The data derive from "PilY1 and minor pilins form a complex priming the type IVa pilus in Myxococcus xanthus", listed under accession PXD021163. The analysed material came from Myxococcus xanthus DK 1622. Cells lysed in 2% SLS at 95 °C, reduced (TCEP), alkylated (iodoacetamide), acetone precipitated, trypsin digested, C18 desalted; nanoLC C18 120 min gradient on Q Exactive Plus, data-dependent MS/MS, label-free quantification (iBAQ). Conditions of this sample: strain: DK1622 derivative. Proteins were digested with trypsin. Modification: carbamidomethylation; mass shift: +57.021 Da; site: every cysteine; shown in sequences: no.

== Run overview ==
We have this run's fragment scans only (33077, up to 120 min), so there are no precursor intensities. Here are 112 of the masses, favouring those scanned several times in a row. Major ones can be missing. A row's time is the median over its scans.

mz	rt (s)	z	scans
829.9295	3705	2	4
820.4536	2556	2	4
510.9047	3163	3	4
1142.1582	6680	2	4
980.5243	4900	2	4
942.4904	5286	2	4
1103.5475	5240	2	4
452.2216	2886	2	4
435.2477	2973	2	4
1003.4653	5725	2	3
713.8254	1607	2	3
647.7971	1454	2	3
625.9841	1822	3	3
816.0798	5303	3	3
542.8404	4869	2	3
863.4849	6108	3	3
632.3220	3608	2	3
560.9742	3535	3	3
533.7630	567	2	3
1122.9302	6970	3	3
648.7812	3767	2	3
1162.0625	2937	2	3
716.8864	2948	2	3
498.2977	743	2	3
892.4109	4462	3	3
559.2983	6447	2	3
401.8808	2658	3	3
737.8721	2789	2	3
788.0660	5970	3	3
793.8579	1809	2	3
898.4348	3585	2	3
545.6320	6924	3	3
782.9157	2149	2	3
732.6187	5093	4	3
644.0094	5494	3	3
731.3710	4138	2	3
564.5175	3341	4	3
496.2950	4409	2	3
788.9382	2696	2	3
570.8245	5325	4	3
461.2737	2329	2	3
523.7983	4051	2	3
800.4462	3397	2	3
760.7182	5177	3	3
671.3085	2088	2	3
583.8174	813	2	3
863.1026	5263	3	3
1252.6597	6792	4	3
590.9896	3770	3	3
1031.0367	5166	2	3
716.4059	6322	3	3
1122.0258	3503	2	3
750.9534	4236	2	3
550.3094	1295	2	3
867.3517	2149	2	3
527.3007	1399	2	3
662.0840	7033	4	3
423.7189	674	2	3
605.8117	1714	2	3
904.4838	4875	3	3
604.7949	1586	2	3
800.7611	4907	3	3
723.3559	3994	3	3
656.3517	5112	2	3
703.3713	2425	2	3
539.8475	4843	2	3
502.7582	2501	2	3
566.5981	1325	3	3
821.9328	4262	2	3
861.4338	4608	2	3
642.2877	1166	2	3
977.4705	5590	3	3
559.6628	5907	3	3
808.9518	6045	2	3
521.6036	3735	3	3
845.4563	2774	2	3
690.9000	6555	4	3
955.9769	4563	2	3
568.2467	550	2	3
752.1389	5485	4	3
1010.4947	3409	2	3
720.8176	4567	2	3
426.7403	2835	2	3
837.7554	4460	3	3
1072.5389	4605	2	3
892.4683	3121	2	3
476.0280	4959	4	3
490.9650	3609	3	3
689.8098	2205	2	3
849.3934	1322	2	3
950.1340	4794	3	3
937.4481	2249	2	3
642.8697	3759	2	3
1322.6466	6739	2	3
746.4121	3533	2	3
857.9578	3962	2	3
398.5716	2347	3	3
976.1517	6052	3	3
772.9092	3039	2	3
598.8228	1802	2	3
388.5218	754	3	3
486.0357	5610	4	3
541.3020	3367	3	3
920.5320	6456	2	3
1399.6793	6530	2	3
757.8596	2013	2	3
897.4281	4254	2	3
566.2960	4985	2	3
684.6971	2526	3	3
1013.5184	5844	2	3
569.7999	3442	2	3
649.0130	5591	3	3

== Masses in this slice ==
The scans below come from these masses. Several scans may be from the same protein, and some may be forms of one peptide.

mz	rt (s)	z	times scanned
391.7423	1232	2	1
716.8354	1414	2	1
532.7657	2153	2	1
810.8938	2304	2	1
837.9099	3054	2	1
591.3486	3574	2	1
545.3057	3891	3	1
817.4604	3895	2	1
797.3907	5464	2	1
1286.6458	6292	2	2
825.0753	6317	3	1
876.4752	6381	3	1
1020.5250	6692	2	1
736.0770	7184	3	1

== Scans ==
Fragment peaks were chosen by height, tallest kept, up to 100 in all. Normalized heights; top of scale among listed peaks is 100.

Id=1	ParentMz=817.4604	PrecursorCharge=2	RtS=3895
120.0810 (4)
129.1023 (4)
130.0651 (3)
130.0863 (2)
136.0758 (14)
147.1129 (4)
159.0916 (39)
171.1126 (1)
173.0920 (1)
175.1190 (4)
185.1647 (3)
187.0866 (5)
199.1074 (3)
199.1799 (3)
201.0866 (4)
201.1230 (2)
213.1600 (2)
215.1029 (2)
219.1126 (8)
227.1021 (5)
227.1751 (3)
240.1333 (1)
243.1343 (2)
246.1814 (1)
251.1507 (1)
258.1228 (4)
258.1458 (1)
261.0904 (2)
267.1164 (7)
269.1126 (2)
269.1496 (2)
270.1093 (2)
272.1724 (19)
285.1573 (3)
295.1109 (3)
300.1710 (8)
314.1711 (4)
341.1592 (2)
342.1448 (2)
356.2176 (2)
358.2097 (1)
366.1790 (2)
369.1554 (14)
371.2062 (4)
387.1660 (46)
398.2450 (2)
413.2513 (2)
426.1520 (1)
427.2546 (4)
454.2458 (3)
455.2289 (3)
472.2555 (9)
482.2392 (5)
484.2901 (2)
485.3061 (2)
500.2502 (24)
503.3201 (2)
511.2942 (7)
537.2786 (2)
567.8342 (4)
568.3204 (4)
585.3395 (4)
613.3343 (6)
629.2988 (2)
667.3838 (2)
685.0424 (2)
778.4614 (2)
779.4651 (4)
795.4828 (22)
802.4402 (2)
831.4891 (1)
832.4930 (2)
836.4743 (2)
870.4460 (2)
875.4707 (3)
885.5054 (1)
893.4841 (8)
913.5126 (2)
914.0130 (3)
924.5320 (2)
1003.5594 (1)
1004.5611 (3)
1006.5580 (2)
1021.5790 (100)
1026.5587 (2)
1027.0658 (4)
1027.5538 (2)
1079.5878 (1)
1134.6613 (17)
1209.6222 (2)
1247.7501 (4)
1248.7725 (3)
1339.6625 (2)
Fragment annotation: 147.1129 -> y1 +K, 485.3061 -> y4 +PLQ, 795.4828 -> y7 +PGR, 398.2450 -> y7²⁺, 924.5320 -> y8 +E, 1021.5790 -> y9 +P, 511.2942 -> y9²⁺, 1134.6613 -> y10 +L, 567.8342 -> y10²⁺, 1247.7501 -> y11 +L, 201.0866 -> b2 +EA, 387.1660 -> b3 +W, 500.2502 -> b4 +L, 613.3343 -> b5 +L, 129.1023 -> y1-H2O, 130.0863 -> y1-NH3, 258.1458 -> y2-NH3, 778.4614 -> y7-NH3, 1003.5594 -> y9-H2O, 1004.5611 -> y9-NH3, 369.1554 -> b3-H2O, 482.2392 -> b4-H2O, 173.0920 -> a2, 472.2555 -> a4, 585.3395 -> a5, 199.1074 -> PE-CO internal, 199.1799 -> LL-CO internal, 227.1021 -> PE internal, 227.1751 -> LL internal, 258.1228 -> AW internal, 300.1710 -> WL internal, 371.2062 -> AWL internal, 413.2513 -> WLL internal, 484.2901 -> AWLL internal, 537.2786 -> PEPGR internal, 159.0916 -> immonium W
Best candidate: EAWLLPEPGRPLQK
Match confidence: very high, 99%
Protein: Lipoprotein (MXAN_1162, Q1DD51)

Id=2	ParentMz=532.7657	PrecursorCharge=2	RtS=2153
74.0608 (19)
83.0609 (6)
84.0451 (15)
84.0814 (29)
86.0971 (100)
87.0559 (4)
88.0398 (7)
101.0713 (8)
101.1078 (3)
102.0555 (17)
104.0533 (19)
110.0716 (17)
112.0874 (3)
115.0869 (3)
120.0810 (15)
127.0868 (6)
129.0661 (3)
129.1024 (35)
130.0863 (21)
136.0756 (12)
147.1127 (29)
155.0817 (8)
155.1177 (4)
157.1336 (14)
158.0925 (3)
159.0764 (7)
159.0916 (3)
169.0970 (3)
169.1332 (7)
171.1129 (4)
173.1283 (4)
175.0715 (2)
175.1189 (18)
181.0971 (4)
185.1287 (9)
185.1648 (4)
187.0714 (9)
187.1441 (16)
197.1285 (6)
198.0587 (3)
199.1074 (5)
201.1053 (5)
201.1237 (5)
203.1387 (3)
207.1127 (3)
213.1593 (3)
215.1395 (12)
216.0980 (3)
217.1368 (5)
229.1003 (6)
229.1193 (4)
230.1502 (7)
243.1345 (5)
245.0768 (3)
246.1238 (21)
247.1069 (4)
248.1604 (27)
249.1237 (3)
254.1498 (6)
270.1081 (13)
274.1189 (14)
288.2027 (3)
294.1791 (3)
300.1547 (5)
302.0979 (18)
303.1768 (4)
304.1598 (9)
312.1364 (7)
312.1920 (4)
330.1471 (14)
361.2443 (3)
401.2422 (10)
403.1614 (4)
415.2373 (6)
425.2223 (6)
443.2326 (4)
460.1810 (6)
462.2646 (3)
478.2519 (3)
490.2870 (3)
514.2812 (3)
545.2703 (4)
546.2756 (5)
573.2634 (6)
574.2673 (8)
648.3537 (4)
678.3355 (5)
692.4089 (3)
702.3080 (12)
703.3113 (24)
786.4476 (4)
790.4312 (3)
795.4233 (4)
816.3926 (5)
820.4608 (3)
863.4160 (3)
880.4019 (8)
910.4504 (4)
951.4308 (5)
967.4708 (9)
Fragment annotation: 147.1127 -> y1 +K, 248.1604 -> y2 +T, 478.2519 -> y4 +TE, 648.3537 -> y6 +GL, 795.4233 -> y7 +F, 910.4504 -> y8 +D, 967.4708 -> y9 +G, 155.0817 -> b2 +PG, 270.1081 -> b3 +D, 129.1024 -> y1-H2O, 130.0863 -> y1-NH3, 230.1502 -> y2-H2O, 127.0868 -> a2, 74.0608 -> immonium T, 84.0451 -> immonium E-H2O, 84.0814 -> immonium K-NH3, 86.0971 -> immonium L/I, 88.0398 -> immonium D, 101.1078 -> immonium K, 102.0555 -> immonium E, 120.0810 -> immonium F
Best candidate: PGDFGLTETK
Match confidence: high, 90%
Protein: TonB-dependent transporter Oar (oar, P38370)

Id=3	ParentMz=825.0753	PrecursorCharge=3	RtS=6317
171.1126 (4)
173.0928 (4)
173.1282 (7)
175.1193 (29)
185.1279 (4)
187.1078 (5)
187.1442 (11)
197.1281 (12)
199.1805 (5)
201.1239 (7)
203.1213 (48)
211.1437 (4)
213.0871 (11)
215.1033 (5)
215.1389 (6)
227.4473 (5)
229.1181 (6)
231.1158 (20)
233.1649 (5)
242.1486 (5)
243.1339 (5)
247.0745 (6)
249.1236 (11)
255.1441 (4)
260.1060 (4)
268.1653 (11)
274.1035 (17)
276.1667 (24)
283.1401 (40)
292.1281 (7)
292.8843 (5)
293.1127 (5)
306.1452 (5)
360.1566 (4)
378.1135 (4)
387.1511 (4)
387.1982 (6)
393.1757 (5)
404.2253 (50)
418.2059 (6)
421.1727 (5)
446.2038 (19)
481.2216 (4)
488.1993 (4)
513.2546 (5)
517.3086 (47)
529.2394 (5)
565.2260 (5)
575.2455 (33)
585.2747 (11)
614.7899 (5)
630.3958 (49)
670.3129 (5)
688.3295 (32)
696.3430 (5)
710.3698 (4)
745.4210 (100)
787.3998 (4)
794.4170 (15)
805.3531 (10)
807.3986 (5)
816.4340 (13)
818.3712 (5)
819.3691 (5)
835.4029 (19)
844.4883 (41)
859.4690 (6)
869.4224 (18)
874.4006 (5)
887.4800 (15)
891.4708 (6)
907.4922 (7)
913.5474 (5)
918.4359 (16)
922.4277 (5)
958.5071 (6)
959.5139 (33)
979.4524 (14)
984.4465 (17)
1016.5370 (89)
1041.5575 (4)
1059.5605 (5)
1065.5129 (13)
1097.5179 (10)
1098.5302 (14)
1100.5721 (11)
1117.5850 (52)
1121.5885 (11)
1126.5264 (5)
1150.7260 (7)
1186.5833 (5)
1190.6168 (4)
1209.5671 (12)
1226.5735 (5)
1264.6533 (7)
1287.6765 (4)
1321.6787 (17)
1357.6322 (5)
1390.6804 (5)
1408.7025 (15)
Fragment annotation: 175.1193 -> y1 +R, 276.1667 -> y2 +T, 404.2253 -> y3 +Q, 517.3086 -> y4 +I, 630.3958 -> y5 +L, 745.4210 -> y6 +D, 844.4883 -> y7 +V, 959.5139 -> y8 +D, 1016.5370 -> y9 +G, 1117.5850 -> y10 +T, 1264.6533 -> y11 +F, 1321.6787 -> y12 +G, 1408.7025 -> y13 +S, 231.1158 -> b2 +VM, 513.2546 -> b5 +PGQ, 805.3531 -> b7 +YE, 918.4359 -> b8 +L, 1065.5129 -> b9 +F, 1209.5671 -> b11 +SG, 387.1982 -> y3-NH3, 1390.6804 -> y13-H2O, 696.3430 -> y13-NH3²⁺, 203.1213 -> a2, 187.1078 -> DV-CO internal, 201.1239 -> DL-CO internal, 215.1033 -> DV internal, 215.1389 -> EL-CO internal, 229.1181 -> DL internal, 242.1486 -> IQ internal, 243.1339 -> EL internal, 249.1236 -> FT internal, 274.1035 -> TGD internal, 283.1401 -> PGQ internal, 292.1281 -> QY internal, 293.1127 -> YE internal, 306.1452 -> GFT internal, 387.1511 -> GDVD internal, 393.1757 -> SGFT internal, 421.1727 -> QYE internal, 446.2038 -> PGQY internal, 575.2455 -> PGQYE internal, 688.3295 -> PGQYEL internal
Best candidate: VMPGQYELFSGFTGDVDLIQTR
Match confidence: very high, 99%
Protein: Lipoprotein (MXAN_1162, Q1DD51)

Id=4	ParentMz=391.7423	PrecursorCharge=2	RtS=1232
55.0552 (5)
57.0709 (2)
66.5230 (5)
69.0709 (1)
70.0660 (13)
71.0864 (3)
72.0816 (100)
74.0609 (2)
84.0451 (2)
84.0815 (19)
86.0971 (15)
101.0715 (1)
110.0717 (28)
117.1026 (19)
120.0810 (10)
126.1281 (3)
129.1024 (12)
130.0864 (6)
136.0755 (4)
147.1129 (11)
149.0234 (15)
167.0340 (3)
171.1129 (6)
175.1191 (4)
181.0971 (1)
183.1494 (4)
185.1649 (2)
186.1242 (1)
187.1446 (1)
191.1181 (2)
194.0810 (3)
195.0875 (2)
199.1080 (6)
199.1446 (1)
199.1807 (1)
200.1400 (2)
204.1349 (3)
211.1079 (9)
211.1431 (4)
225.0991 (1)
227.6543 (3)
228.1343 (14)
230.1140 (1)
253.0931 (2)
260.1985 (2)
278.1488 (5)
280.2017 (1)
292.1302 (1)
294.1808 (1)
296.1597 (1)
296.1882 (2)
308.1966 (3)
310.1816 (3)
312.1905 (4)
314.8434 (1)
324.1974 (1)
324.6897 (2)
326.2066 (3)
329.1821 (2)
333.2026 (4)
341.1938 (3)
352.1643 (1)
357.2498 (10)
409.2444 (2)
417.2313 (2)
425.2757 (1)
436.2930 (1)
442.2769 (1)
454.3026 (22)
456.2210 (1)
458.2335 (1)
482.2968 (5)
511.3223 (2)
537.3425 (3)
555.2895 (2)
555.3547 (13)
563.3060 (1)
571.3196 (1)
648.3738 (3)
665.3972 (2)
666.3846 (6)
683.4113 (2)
Fragment annotation: 147.1129 -> y1 +K, 260.1985 -> y2 +L, 357.2498 -> y3 +P, 454.3026 -> y4 +P, 227.6543 -> y4²⁺, 555.3547 -> y5 +T, 683.4113 -> y6 +Q, 228.1343 -> b2 +VQ, 329.1821 -> b3 +T, 129.1024 -> y1-H2O, 130.0864 -> y1-NH3, 436.2930 -> y4-H2O, 537.3425 -> y5-H2O, 665.3972 -> y6-H2O, 666.3846 -> y6-NH3, 333.2026 -> y6-H2O²⁺, 211.1079 -> b2-NH3, 200.1400 -> a2, 171.1129 -> TP-CO internal, 181.0971 -> TP-H2O internal, 183.1494 -> PL-CO internal, 199.1080 -> TP internal, 211.1431 -> PL internal, 230.1140 -> QT internal, 278.1488 -> TPP-H2O internal, 296.1597 -> TPP internal, 308.1966 -> PPL internal, 409.2444 -> TPPL internal, 70.0660 -> immonium P, 72.0816 -> immonium V, 74.0609 -> immonium T, 84.0451 -> immonium Q-NH3, 84.0815 -> immonium K-NH3, 86.0971 -> immonium L/I, 101.0715 -> immonium Q
Best candidate: VQTPPLK
Match confidence: very high, 99%
Protein: Lipoprotein (MXAN_1162, Q1DD51)

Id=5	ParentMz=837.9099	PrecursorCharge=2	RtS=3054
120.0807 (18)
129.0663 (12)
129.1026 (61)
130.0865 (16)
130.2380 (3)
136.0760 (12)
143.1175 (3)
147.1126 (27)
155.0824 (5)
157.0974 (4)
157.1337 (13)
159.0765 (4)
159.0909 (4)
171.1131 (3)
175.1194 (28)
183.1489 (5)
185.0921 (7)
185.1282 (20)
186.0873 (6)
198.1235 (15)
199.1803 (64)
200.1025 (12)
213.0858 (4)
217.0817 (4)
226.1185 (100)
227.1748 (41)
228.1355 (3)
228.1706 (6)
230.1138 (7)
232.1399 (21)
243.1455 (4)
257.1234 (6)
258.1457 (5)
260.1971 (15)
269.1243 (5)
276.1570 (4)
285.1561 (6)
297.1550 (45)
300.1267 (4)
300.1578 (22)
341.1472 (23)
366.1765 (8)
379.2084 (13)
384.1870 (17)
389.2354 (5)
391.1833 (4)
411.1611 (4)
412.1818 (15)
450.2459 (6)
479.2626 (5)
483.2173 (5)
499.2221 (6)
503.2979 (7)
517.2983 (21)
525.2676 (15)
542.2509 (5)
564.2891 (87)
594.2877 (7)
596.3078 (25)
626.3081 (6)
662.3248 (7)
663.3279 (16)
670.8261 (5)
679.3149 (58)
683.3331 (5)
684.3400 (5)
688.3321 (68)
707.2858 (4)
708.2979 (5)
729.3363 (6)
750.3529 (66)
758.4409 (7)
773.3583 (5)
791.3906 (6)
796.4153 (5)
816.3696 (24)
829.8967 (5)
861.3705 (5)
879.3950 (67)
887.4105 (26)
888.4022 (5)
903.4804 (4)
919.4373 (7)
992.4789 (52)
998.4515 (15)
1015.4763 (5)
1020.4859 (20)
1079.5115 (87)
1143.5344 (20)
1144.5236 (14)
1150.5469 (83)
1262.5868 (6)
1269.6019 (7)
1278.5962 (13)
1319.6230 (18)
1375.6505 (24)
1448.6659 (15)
Fragment annotation: 175.1194 -> y1 +R, 232.1399 -> y2 +G, 379.2084 -> y3 +F, 450.2459 -> y4 +A, 564.2891 -> y5 +N, 679.3149 -> y6 +N[Deamidated], 750.3529 -> y7 +A, 879.3950 -> y8 +E, 992.4789 -> y9 +L, 1079.5115 -> y10 +S, 1150.5469 -> y11 +A, 1278.5962 -> y12 +Q, 1375.6505 -> y13 +P, 688.3321 -> y13²⁺, 185.1282 -> b2 +LA, 300.1578 -> b3 +D, 525.2676 -> b5 +PQ, 596.3078 -> b6 +A, 683.3331 -> b7 +S, 796.4153 -> b8 +L, 157.1337 -> a2, 159.0765 -> AS internal, 185.0921 -> DP-CO internal, 186.0873 -> NA internal, 198.1235 -> PQ-CO internal, 200.1025 -> QA internal, 213.0858 -> DP internal, 226.1185 -> PQ internal, 297.1550 -> PQA internal, 341.1472 -> DPQ internal, 384.1870 -> PQAS internal, 412.1818 -> ADPQ internal, 120.0807 -> immonium F
Best candidate: LADPQASLEAN[Deamidated]NAFGR
Match confidence: very high, 98%
Protein: Lipoprotein (MXAN_1162, Q1DD51)

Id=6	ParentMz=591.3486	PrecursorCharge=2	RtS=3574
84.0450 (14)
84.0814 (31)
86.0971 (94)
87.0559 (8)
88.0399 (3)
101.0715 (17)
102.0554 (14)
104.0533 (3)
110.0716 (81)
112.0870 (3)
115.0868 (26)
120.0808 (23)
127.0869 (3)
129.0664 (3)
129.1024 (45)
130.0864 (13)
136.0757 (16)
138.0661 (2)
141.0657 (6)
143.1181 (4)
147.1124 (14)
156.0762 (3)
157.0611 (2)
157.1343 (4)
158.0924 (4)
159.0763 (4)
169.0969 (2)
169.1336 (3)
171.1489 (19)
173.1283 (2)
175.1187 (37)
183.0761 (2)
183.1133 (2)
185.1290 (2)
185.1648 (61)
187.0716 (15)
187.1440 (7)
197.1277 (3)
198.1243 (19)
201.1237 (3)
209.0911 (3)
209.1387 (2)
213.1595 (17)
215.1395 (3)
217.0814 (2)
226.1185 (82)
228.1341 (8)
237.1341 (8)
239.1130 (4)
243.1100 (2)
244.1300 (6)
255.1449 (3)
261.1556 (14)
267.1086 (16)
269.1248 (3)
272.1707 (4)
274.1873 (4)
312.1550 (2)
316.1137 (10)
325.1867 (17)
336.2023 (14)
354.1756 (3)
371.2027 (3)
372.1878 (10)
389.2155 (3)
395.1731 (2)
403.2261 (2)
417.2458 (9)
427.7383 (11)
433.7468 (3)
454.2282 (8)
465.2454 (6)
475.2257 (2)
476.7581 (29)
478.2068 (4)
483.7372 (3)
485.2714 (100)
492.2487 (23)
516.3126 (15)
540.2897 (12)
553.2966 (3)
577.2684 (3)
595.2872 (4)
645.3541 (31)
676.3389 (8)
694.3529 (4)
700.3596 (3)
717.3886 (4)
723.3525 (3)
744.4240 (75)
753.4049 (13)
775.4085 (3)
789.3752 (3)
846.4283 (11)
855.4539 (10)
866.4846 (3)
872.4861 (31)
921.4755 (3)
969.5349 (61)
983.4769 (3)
Fragment annotation: 175.1187 -> y1 +R, 417.2458 -> y3 +LE, 516.3126 -> y4 +V, 645.3541 -> y5 +E, 744.4240 -> y6 +V, 872.4861 -> y7 +Q, 969.5349 -> y8 +P, 485.2714 -> y8²⁺, 213.1595 -> b2 +VL, 158.0924 -> y1-NH3, 855.4539 -> y7-NH3, 427.7383 -> y7-H2O²⁺, 476.7581 -> y8-NH3²⁺, 185.1648 -> a2, 198.1243 -> PQ-CO internal, 226.1185 -> PQ internal, 228.1341 -> QV internal, 325.1867 -> PQV internal, 454.2282 -> PQVE internal, 553.2966 -> PQVEV internal, 84.0450 -> immonium E-H2O, 86.0971 -> immonium L/I, 101.0715 -> immonium Q, 102.0554 -> immonium E, 112.0870 -> immonium R-NH3
Best candidate: VLPQVEVLER
Match confidence: very high, 99%
Protein: DUF2378 family protein (MXAN_2387, Q1D9R6)

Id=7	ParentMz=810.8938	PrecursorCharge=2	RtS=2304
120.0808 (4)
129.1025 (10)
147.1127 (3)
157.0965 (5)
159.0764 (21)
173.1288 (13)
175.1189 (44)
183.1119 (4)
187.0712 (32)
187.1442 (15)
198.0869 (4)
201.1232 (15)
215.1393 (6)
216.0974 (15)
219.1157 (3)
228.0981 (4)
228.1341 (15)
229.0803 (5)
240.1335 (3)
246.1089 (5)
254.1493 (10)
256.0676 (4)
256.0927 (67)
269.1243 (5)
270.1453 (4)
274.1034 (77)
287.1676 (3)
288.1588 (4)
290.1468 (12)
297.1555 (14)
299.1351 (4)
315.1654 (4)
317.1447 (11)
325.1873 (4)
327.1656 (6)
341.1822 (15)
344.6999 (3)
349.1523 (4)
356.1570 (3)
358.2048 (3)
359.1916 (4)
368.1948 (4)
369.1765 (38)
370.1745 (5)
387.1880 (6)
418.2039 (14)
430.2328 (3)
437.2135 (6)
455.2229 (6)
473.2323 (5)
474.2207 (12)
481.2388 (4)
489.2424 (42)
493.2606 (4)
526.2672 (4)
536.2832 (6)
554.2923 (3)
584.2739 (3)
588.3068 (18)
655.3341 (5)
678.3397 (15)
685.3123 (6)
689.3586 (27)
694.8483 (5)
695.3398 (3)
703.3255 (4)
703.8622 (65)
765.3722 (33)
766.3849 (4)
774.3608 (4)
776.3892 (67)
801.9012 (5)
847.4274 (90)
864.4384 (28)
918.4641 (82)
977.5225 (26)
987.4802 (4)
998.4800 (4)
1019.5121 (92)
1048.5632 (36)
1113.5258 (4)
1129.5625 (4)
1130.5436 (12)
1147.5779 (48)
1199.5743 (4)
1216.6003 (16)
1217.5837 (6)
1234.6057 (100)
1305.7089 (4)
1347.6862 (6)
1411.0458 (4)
Fragment annotation: 175.1189 -> y1 +R, 290.1468 -> y2 +D, 418.2039 -> y3 +Q, 489.2424 -> y4 +A, 588.3068 -> y5 +V, 689.3586 -> y6 +T, 776.3892 -> y7 +S, 847.4274 -> y8 +A, 918.4641 -> y9 +A, 1019.5121 -> y10 +T, 1147.5779 -> y11 +Q, 1234.6057 -> y12 +S, 1347.6862 -> y13 +L, 187.0712 -> b2 +DA, 274.1034 -> b3 +S, 387.1880 -> b4 +L, 474.2207 -> b5 +S, 703.3255 -> b7 +QT, 774.3608 -> b8 +A, 1129.5625 -> y11-H2O, 1130.5436 -> y11-NH3, 1216.6003 -> y12-H2O, 1217.5837 -> y12-NH3, 256.0927 -> b3-H2O, 369.1765 -> b4-H2O, 685.3123 -> b7-H2O, 159.0764 -> a2, 246.1089 -> a3, 359.1916 -> a4, 173.1288 -> SL-CO internal, 183.1119 -> SL-H2O internal, 198.0869 -> SQ-H2O internal, 201.1232 -> SL internal, 216.0974 -> SQ internal, 299.1351 -> SQT-H2O internal, 317.1447 -> SQT internal, 430.2328 -> LSQT internal
Best candidate: DASLSQTAASTVAQDR
Match confidence: very high, 99%
Protein: Lipoprotein (MXAN_1162, Q1DD51)

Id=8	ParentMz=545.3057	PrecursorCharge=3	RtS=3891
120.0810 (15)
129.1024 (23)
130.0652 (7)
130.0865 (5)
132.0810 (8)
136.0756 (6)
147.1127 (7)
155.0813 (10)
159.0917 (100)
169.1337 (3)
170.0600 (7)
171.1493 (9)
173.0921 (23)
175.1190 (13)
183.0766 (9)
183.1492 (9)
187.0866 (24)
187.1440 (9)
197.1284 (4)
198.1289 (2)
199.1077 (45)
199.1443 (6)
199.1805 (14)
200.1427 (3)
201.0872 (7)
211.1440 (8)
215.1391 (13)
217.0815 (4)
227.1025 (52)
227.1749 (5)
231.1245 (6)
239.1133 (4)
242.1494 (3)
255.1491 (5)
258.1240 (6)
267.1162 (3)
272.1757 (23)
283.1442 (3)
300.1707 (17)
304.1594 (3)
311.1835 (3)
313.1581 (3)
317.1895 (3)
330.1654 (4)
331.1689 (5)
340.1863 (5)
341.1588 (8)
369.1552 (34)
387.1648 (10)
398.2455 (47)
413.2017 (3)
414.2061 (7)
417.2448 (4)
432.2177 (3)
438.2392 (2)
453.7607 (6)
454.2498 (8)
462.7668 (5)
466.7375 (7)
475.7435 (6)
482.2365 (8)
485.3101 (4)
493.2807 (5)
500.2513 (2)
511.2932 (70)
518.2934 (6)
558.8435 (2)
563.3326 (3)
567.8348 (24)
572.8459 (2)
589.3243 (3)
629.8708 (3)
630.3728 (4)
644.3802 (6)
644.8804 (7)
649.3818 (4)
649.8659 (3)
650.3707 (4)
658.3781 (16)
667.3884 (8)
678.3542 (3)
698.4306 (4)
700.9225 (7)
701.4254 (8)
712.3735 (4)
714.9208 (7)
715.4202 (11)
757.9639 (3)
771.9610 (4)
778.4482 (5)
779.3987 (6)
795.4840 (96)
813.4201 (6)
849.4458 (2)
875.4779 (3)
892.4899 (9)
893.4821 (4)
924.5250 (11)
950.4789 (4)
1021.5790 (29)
The same neutral mass as scan 1, at another charge and at about the same time. The peaks in common include that scan's y1, y4, y7, y7²⁺, y8, y9, y9²⁺ and y10²⁺.
Fragment annotation: 147.1127 -> y1 +K, 485.3101 -> y4 +PLQ, 698.4306 -> y6 +GR, 795.4840 -> y7 +P, 398.2455 -> y7²⁺, 924.5250 -> y8 +E, 462.7668 -> y8²⁺, 1021.5790 -> y9 +P, 511.2932 -> y9²⁺, 567.8348 -> y10²⁺ +L, 201.0872 -> b2 +EA, 387.1648 -> b3 +W, 500.2513 -> b4 +L, 129.1024 -> y1-H2O, 130.0865 -> y1-NH3, 453.7607 -> y8-H2O²⁺, 454.2498 -> y8-NH3²⁺, 183.0766 -> b2-H2O, 369.1552 -> b3-H2O, 482.2365 -> b4-H2O, 173.0921 -> a2, 155.0813 -> PG internal, 183.1492 -> LP-CO internal, 199.1077 -> PE-CO internal, 199.1805 -> LL-CO internal, 211.1440 -> LP internal, 227.1025 -> PE internal, 227.1749 -> LL internal, 242.1494 -> LQ internal, 258.1240 -> AW internal, 272.1757 -> WL-CO internal, 300.1707 -> WL internal, 311.1835 -> PGR internal, 340.1863 -> LPE internal, 649.3818 -> PGRPLQ internal, 159.0917 -> immonium W
Best candidate: EAWLLPEPGRPLQK
Match confidence: very high, 99%
Protein: Lipoprotein (MXAN_1162, Q1DD51)

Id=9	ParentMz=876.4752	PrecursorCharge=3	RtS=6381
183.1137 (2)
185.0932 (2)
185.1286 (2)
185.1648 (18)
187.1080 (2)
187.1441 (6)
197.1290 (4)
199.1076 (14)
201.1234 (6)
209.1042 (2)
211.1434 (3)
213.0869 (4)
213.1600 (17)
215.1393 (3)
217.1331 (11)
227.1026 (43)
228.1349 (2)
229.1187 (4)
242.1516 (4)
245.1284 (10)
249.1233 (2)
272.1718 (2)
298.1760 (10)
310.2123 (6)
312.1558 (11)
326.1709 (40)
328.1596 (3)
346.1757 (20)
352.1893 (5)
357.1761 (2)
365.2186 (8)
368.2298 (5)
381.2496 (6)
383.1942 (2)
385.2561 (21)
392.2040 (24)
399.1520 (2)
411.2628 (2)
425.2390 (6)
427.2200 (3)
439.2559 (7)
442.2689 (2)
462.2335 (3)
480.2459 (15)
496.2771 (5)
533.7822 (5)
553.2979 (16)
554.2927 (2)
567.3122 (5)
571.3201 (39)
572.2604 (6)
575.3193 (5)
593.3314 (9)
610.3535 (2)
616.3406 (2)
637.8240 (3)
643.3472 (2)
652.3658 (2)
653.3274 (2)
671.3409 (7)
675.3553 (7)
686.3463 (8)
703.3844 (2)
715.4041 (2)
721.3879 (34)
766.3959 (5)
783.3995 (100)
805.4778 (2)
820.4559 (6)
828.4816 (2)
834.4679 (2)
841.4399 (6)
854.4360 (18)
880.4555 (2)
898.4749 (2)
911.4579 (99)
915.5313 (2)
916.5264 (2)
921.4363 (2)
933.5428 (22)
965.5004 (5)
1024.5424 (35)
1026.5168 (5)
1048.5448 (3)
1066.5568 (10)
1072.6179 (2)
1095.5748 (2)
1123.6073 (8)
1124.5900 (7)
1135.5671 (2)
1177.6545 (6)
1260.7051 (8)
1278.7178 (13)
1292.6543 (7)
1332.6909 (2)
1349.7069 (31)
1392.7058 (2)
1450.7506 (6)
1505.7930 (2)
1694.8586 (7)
Fragment annotation: 385.2561 -> y3 +PLR, 571.3201 -> y5 +GE, 686.3463 -> y6 +D, 783.3995 -> y7 +P, 392.2040 -> y7²⁺, 854.4360 -> y8 +A, 911.4579 -> y9 +G, 1024.5424 -> y10 +L, 1123.6073 -> y11 +V, 1349.7069 -> y13 +PE, 675.3553 -> y13²⁺, 1450.7506 -> y14 +T, 213.1600 -> b2 +VL, 310.2123 -> b3 +P, 381.2496 -> b4 +A, 805.4778 -> b8, 933.5428 -> b9 +Q, 1177.6545 -> b11 +PF, 1278.7178 -> b12 +T, 368.2298 -> y3-NH3, 554.2927 -> y5-NH3, 383.1942 -> y7-H2O²⁺, 553.2979 -> y11-H2O²⁺, 1332.6909 -> y13-NH3, 1066.5568 -> y20-H2O²⁺, 915.5313 -> b9-H2O, 1260.7051 -> b12-H2O, 185.1648 -> a2, 185.0932 -> PD-CO internal, 197.1290 -> PV internal, 199.1076 -> TP internal, 201.1234 -> DL-CO internal, 211.1434 -> LP internal, 213.0869 -> PD internal, 217.1331 -> PF-CO internal, 227.1026 -> PE internal, 229.1187 -> DL internal, 242.1516 -> LQ internal, 245.1284 -> PF internal, 249.1233 -> FT internal, 312.1558 -> PVD internal, 326.1709 -> PEV internal, 346.1757 -> PFT internal, 357.1761 -> DLQ internal, 365.2186 -> PAPV internal, 399.1520 -> PDGE internal, 425.2390 -> PVDL internal, 427.2200 -> TPEV internal, 439.2559 -> PEVL internal, 480.2459 -> PAPVD internal, 496.2771 -> PEVLG internal, 567.3122 -> PEVLGA internal, 593.3314 -> PAPVDL internal, 671.3409 -> PFTPEV internal
Best candidate: VLPAPVDLQPFTPEVLGAPDGEPLR
Match confidence: very high, 98%
Protein: Glycosyl transferase, group 1 (MXAN_2992, Q1D822)

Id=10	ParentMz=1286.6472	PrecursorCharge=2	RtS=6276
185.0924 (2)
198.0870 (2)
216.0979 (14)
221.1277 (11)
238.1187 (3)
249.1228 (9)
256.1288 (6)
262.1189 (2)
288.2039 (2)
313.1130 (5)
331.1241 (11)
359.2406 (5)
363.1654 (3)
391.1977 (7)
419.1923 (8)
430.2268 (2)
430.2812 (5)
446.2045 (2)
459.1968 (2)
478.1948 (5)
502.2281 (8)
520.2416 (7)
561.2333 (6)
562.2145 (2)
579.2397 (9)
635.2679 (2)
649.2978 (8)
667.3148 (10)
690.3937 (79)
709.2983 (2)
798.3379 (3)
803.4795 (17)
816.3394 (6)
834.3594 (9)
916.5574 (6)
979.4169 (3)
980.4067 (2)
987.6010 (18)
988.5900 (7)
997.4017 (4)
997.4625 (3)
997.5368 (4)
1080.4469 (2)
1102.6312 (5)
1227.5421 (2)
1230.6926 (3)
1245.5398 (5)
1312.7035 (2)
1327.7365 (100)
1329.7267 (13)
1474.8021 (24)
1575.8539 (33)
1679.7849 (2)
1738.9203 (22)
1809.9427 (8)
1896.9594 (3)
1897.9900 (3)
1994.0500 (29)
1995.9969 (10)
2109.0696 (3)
Fragment annotation: 288.2039 -> y2 +LR, 359.2406 -> y3 +A, 430.2812 -> y4 +A, 690.3937 -> y6 +PY, 803.4795 -> y7 +L, 916.5574 -> y8 +L, 987.6010 -> y9 +A, 1102.6312 -> y10 +D, 1230.6926 -> y11 +Q, 1327.7365 -> y12 +P, 1474.8021 -> y13 +F, 1575.8539 -> y14 +T, 1738.9203 -> y15 +Y, 1809.9427 -> y16 +A, 1896.9594 -> y17 +S, 1994.0500 -> y18 +P, 997.5368 -> y18²⁺, 2109.0696 -> y19 +D, 249.1228 -> b2 +TF, 363.1654 -> b3 +N, 579.2397 -> b5 +TD, 834.3594 -> b8 +PSA, 1245.5398 -> b11 +YTF, 446.2045 -> b4-H2O, 561.2333 -> b5-H2O, 562.2145 -> b5-NH3, 816.3394 -> b8-H2O, 979.4169 -> b9-H2O, 980.4067 -> b9-NH3, 1080.4469 -> b10-H2O, 1227.5421 -> b11-H2O, 221.1277 -> a2, 185.0924 -> PS internal, 198.0870 -> NT-H2O internal, 216.0979 -> NT internal, 238.1187 -> PSA-H2O internal, 256.1288 -> PSA internal, 262.1189 -> FN internal, 313.1130 -> NTD-H2O internal, 331.1241 -> NTD internal, 419.1923 -> PSAY internal, 478.1948 -> FNTD internal, 520.2416 -> PSAYT internal
Best candidate: TFNTDPSAYTFPQDALLPYAALR
Match confidence: high, 90%
Protein: Lipoprotein (MXAN_1162, Q1DD51)

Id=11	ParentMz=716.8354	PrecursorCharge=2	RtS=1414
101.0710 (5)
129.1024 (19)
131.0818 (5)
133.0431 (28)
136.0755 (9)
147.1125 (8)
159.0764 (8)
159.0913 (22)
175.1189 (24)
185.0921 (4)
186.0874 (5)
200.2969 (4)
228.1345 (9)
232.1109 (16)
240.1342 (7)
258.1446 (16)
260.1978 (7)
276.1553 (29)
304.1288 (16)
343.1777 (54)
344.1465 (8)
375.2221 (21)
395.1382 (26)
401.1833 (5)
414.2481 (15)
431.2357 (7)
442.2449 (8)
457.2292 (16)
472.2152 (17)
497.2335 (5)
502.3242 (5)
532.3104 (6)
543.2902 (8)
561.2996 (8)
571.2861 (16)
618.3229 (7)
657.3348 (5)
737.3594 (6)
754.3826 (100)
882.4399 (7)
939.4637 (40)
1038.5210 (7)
Fragment annotation: 175.1189 -> y1 +R, 431.2357 -> y4 +AAN, 657.3348 -> y6 +PE, 754.3826 -> y7 +P, 882.4399 -> y8 +Q, 939.4637 -> y9 +G, 395.1382 -> b3 +YAC, 737.3594 -> y7-NH3, 186.0874 -> GQ internal, 101.0710 -> immonium Q, 133.0431 -> immonium C(cam), 136.0755 -> immonium Y
Best candidate: YACVGQPPEAANR
Match confidence: very high, 99%
Protein: DUF2378 family protein (MXAN_2387, Q1D9R6)

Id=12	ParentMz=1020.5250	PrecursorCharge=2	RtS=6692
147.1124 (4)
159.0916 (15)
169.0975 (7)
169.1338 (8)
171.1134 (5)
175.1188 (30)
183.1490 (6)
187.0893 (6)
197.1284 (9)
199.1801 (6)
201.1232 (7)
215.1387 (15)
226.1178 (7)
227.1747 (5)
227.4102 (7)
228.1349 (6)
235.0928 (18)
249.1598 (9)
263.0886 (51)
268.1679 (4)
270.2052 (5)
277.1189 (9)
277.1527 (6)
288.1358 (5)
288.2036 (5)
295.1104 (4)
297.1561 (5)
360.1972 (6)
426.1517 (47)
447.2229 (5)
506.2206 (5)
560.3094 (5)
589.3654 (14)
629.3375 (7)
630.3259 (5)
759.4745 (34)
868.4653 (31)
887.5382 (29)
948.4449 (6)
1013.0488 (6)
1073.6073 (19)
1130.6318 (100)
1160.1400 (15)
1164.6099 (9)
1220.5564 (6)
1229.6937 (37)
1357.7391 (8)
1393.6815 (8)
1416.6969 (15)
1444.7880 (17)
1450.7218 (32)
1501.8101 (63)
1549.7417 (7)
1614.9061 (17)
Fragment annotation: 175.1188 -> y1 +R, 288.2036 -> y2 +L, 589.3654 -> y5 +STL, 759.4745 -> y7 +GL, 887.5382 -> y8 +Q, 1073.6073 -> y9 +W, 1130.6318 -> y10 +G, 1229.6937 -> y11 +V, 1444.7880 -> y13 +SQ, 1501.8101 -> y14 +G, 1614.9061 -> y15 +L, 263.0886 -> b2 +MM, 426.1517 -> b3 +Y, 235.0928 -> a2, 171.1134 -> LG internal, 197.1284 -> TL-H2O internal, 199.1801 -> LL-CO internal, 201.1232 -> LS internal, 215.1387 -> TL internal, 227.1747 -> LL internal, 228.1349 -> QV internal, 249.1598 -> YL-CO internal, 277.1527 -> YL internal, 295.1104 -> MY internal, 159.0916 -> immonium W
Best candidate: MMYLGSQVGWQGLSTLLR
Match confidence: very high, 99%
Protein: Glycosyl transferase, group 1 (MXAN_2992, Q1D822)

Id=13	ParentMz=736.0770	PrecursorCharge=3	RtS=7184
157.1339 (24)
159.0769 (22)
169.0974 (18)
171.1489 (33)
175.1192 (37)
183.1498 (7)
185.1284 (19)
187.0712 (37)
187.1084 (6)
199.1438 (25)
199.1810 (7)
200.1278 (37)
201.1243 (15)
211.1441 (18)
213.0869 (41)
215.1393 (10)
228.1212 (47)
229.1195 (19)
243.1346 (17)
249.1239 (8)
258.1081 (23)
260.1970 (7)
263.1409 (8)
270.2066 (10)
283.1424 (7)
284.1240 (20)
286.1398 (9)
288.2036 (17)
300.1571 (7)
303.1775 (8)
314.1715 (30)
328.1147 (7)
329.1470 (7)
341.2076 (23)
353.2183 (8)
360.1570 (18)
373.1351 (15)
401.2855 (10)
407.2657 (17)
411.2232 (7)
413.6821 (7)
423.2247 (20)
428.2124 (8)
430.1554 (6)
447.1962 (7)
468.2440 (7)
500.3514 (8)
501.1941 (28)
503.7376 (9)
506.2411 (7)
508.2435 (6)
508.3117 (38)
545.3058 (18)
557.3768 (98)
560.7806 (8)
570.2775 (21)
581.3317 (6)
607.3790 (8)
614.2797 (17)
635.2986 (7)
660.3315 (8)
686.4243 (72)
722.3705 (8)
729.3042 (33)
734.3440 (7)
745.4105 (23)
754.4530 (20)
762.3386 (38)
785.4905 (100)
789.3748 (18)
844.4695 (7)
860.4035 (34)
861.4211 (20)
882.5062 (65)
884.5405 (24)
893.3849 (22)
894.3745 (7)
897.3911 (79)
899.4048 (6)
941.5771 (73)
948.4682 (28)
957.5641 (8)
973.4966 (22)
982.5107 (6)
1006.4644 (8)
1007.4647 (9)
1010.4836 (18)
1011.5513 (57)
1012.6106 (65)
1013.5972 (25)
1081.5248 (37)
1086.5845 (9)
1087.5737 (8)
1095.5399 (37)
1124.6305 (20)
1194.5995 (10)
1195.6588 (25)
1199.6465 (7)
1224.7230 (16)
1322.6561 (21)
Fragment annotation: 175.1192 -> y1 +R, 288.2036 -> y2 +L, 401.2855 -> y3 +L, 500.3514 -> y4 +V, 557.3768 -> y5 +G, 686.4243 -> y6 +E, 785.4905 -> y7 +V, 884.5405 -> y8 +V, 941.5771 -> y9 +G, 1012.6106 -> y10 +A, 199.1438 -> b2 +VV, 314.1715 -> b3 +D, 411.2232 -> b4 +P, 948.4682 -> b9, 1095.5399 -> b10 +F, 1194.5995 -> b11 +V, 1322.6561 -> b13 +AG, 508.2435 -> b5-H2O, 171.1489 -> a2, 286.1398 -> VEG internal, 328.1147 -> DPD internal, 360.1570 -> PDF internal, 423.2247 -> PDPL internal, 635.2986 -> PDPLPD internal
Best candidate: VVDPDPLPDFVAGVVEGVLLR
Match confidence: very high, 99%
Protein: DUF2378 family protein (MXAN_2387, Q1D9R6)

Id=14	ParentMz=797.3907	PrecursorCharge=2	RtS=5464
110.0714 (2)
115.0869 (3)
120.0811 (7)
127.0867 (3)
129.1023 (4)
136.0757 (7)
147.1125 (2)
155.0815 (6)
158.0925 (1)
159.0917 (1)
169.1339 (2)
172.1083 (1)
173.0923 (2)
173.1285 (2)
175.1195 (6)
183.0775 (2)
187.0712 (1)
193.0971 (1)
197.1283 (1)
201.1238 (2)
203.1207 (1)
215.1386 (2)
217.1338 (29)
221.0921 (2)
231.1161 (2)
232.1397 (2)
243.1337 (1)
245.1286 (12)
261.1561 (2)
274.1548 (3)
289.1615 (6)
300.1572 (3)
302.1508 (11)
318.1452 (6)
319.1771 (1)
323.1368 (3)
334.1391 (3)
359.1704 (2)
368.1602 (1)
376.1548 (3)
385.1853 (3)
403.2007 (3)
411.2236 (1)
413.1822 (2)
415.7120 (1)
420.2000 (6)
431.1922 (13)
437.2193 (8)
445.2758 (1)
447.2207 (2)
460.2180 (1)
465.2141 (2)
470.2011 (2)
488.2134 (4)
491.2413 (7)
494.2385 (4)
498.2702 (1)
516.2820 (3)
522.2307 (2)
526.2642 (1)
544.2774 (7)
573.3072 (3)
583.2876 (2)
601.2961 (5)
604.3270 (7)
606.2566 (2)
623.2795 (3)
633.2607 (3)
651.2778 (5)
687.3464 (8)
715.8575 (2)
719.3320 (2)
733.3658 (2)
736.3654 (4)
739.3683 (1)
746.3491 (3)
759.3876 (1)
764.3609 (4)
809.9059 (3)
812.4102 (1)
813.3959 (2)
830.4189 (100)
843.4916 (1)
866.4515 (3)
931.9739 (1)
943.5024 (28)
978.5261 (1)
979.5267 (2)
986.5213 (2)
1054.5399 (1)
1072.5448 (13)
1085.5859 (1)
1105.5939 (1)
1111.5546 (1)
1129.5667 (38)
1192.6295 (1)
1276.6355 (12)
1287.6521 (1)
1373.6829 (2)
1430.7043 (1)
Fragment annotation: 175.1195 -> y1 +R, 232.1397 -> y2 +G, 289.1615 -> y3 +G, 420.2000 -> y4 +M, 491.2413 -> y5 +A, 604.3270 -> y6 +L, 733.3658 -> y7 +E, 830.4189 -> y8 +P, 415.7120 -> y8²⁺, 943.5024 -> y9 +L, 1072.5448 -> y10 +E, 1129.5667 -> y11 +G, 1276.6355 -> y12 +F, 1373.6829 -> y13 +P, 687.3464 -> y13²⁺, 1430.7043 -> y14 +G, 715.8575 -> y14²⁺, 221.0921 -> b2 +YG, 318.1452 -> b3 +P, 465.2141 -> b4 +F, 522.2307 -> b5 +G, 651.2778 -> b6 +E, 764.3609 -> b7 +L, 158.0925 -> y1-NH3, 812.4102 -> y8-H2O, 813.3959 -> y8-NH3, 1054.5399 -> y10-H2O, 1111.5546 -> y11-H2O, 633.2607 -> b6-H2O, 746.3491 -> b7-H2O, 193.0971 -> a2, 437.2193 -> a4, 494.2385 -> a5, 623.2795 -> a6, 736.3654 -> a7, 127.0867 -> GP-CO internal, 155.0815 -> GP internal, 187.0712 -> GE internal, 215.1386 -> EL-CO internal, 217.1338 -> PF-CO internal, 243.1337 -> EL internal, 245.1286 -> PF internal, 300.1572 -> GEL internal, 302.1508 -> GPF internal, 334.1391 -> FGE internal, 359.1704 -> GPFG internal, 411.2236 -> PELA internal, 431.1922 -> PFGE internal, 447.2207 -> FGEL internal, 544.2774 -> PFGEL internal, 120.0811 -> immonium F, 136.0757 -> immonium Y
Best candidate: YGPFGELPELAMGGR
Match confidence: very high, 99%
Protein: Lipoprotein (MXAN_1162, Q1DD51)

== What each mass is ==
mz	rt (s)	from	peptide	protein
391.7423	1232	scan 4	VQTPPLK	Lipoprotein (Q1DD51)
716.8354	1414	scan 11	YACVGQPPEAANR	DUF2378 family protein (Q1D9R6)
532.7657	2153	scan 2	PGDFGLTETK	oar
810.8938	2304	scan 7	DASLSQTAASTVAQDR	Lipoprotein (Q1DD51)
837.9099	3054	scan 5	LADPQASLEAN[Deamidated]NAFGR	Lipoprotein (Q1DD51)
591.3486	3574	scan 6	VLPQVEVLER	DUF2378 family protein (Q1D9R6)
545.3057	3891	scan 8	EAWLLPEPGRPLQK	Lipoprotein (Q1DD51)
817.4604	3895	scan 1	EAWLLPEPGRPLQK	Lipoprotein (Q1DD51)
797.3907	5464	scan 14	YGPFGELPELAMGGR	Lipoprotein (Q1DD51)
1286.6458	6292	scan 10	TFNTDPSAYTFPQDALLPYAALR	Lipoprotein (Q1DD51)
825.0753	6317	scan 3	VMPGQYELFSGFTGDVDLIQTR	Lipoprotein (Q1DD51)
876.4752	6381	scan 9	VLPAPVDLQPFTPEVLGAPDGEPLR	Glycosyl transferase, group 1 (Q1D822)
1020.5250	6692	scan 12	MMYLGSQVGWQGLSTLLR	Glycosyl transferase, group 1 (Q1D822)
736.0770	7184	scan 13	VVDPDPLPDFVAGVVEGVLLR	DUF2378 family protein (Q1D9R6)

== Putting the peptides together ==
- Scans 1, 3, 4, 5, 7, 8, 10 and 14: 7 peptides of Lipoprotein (MXAN_1162, Q1DD51). These scans cover residues 931-946, 971-993, 1010-1045, 1191-1206 and 1231-1252 of its 1259 residues.
- Scans 6, 11 and 13: 3 peptides of DUF2378 family protein (MXAN_2387, Q1D9R6). These scans cover residues 76-88, 150-170 and 173-182 of its 196 residues.
- Scans 9 and 12: 2 peptides of Glycosyl transferase, group 1 (MXAN_2992, Q1D822). These scans cover residues 141-183 of its 1030 residues.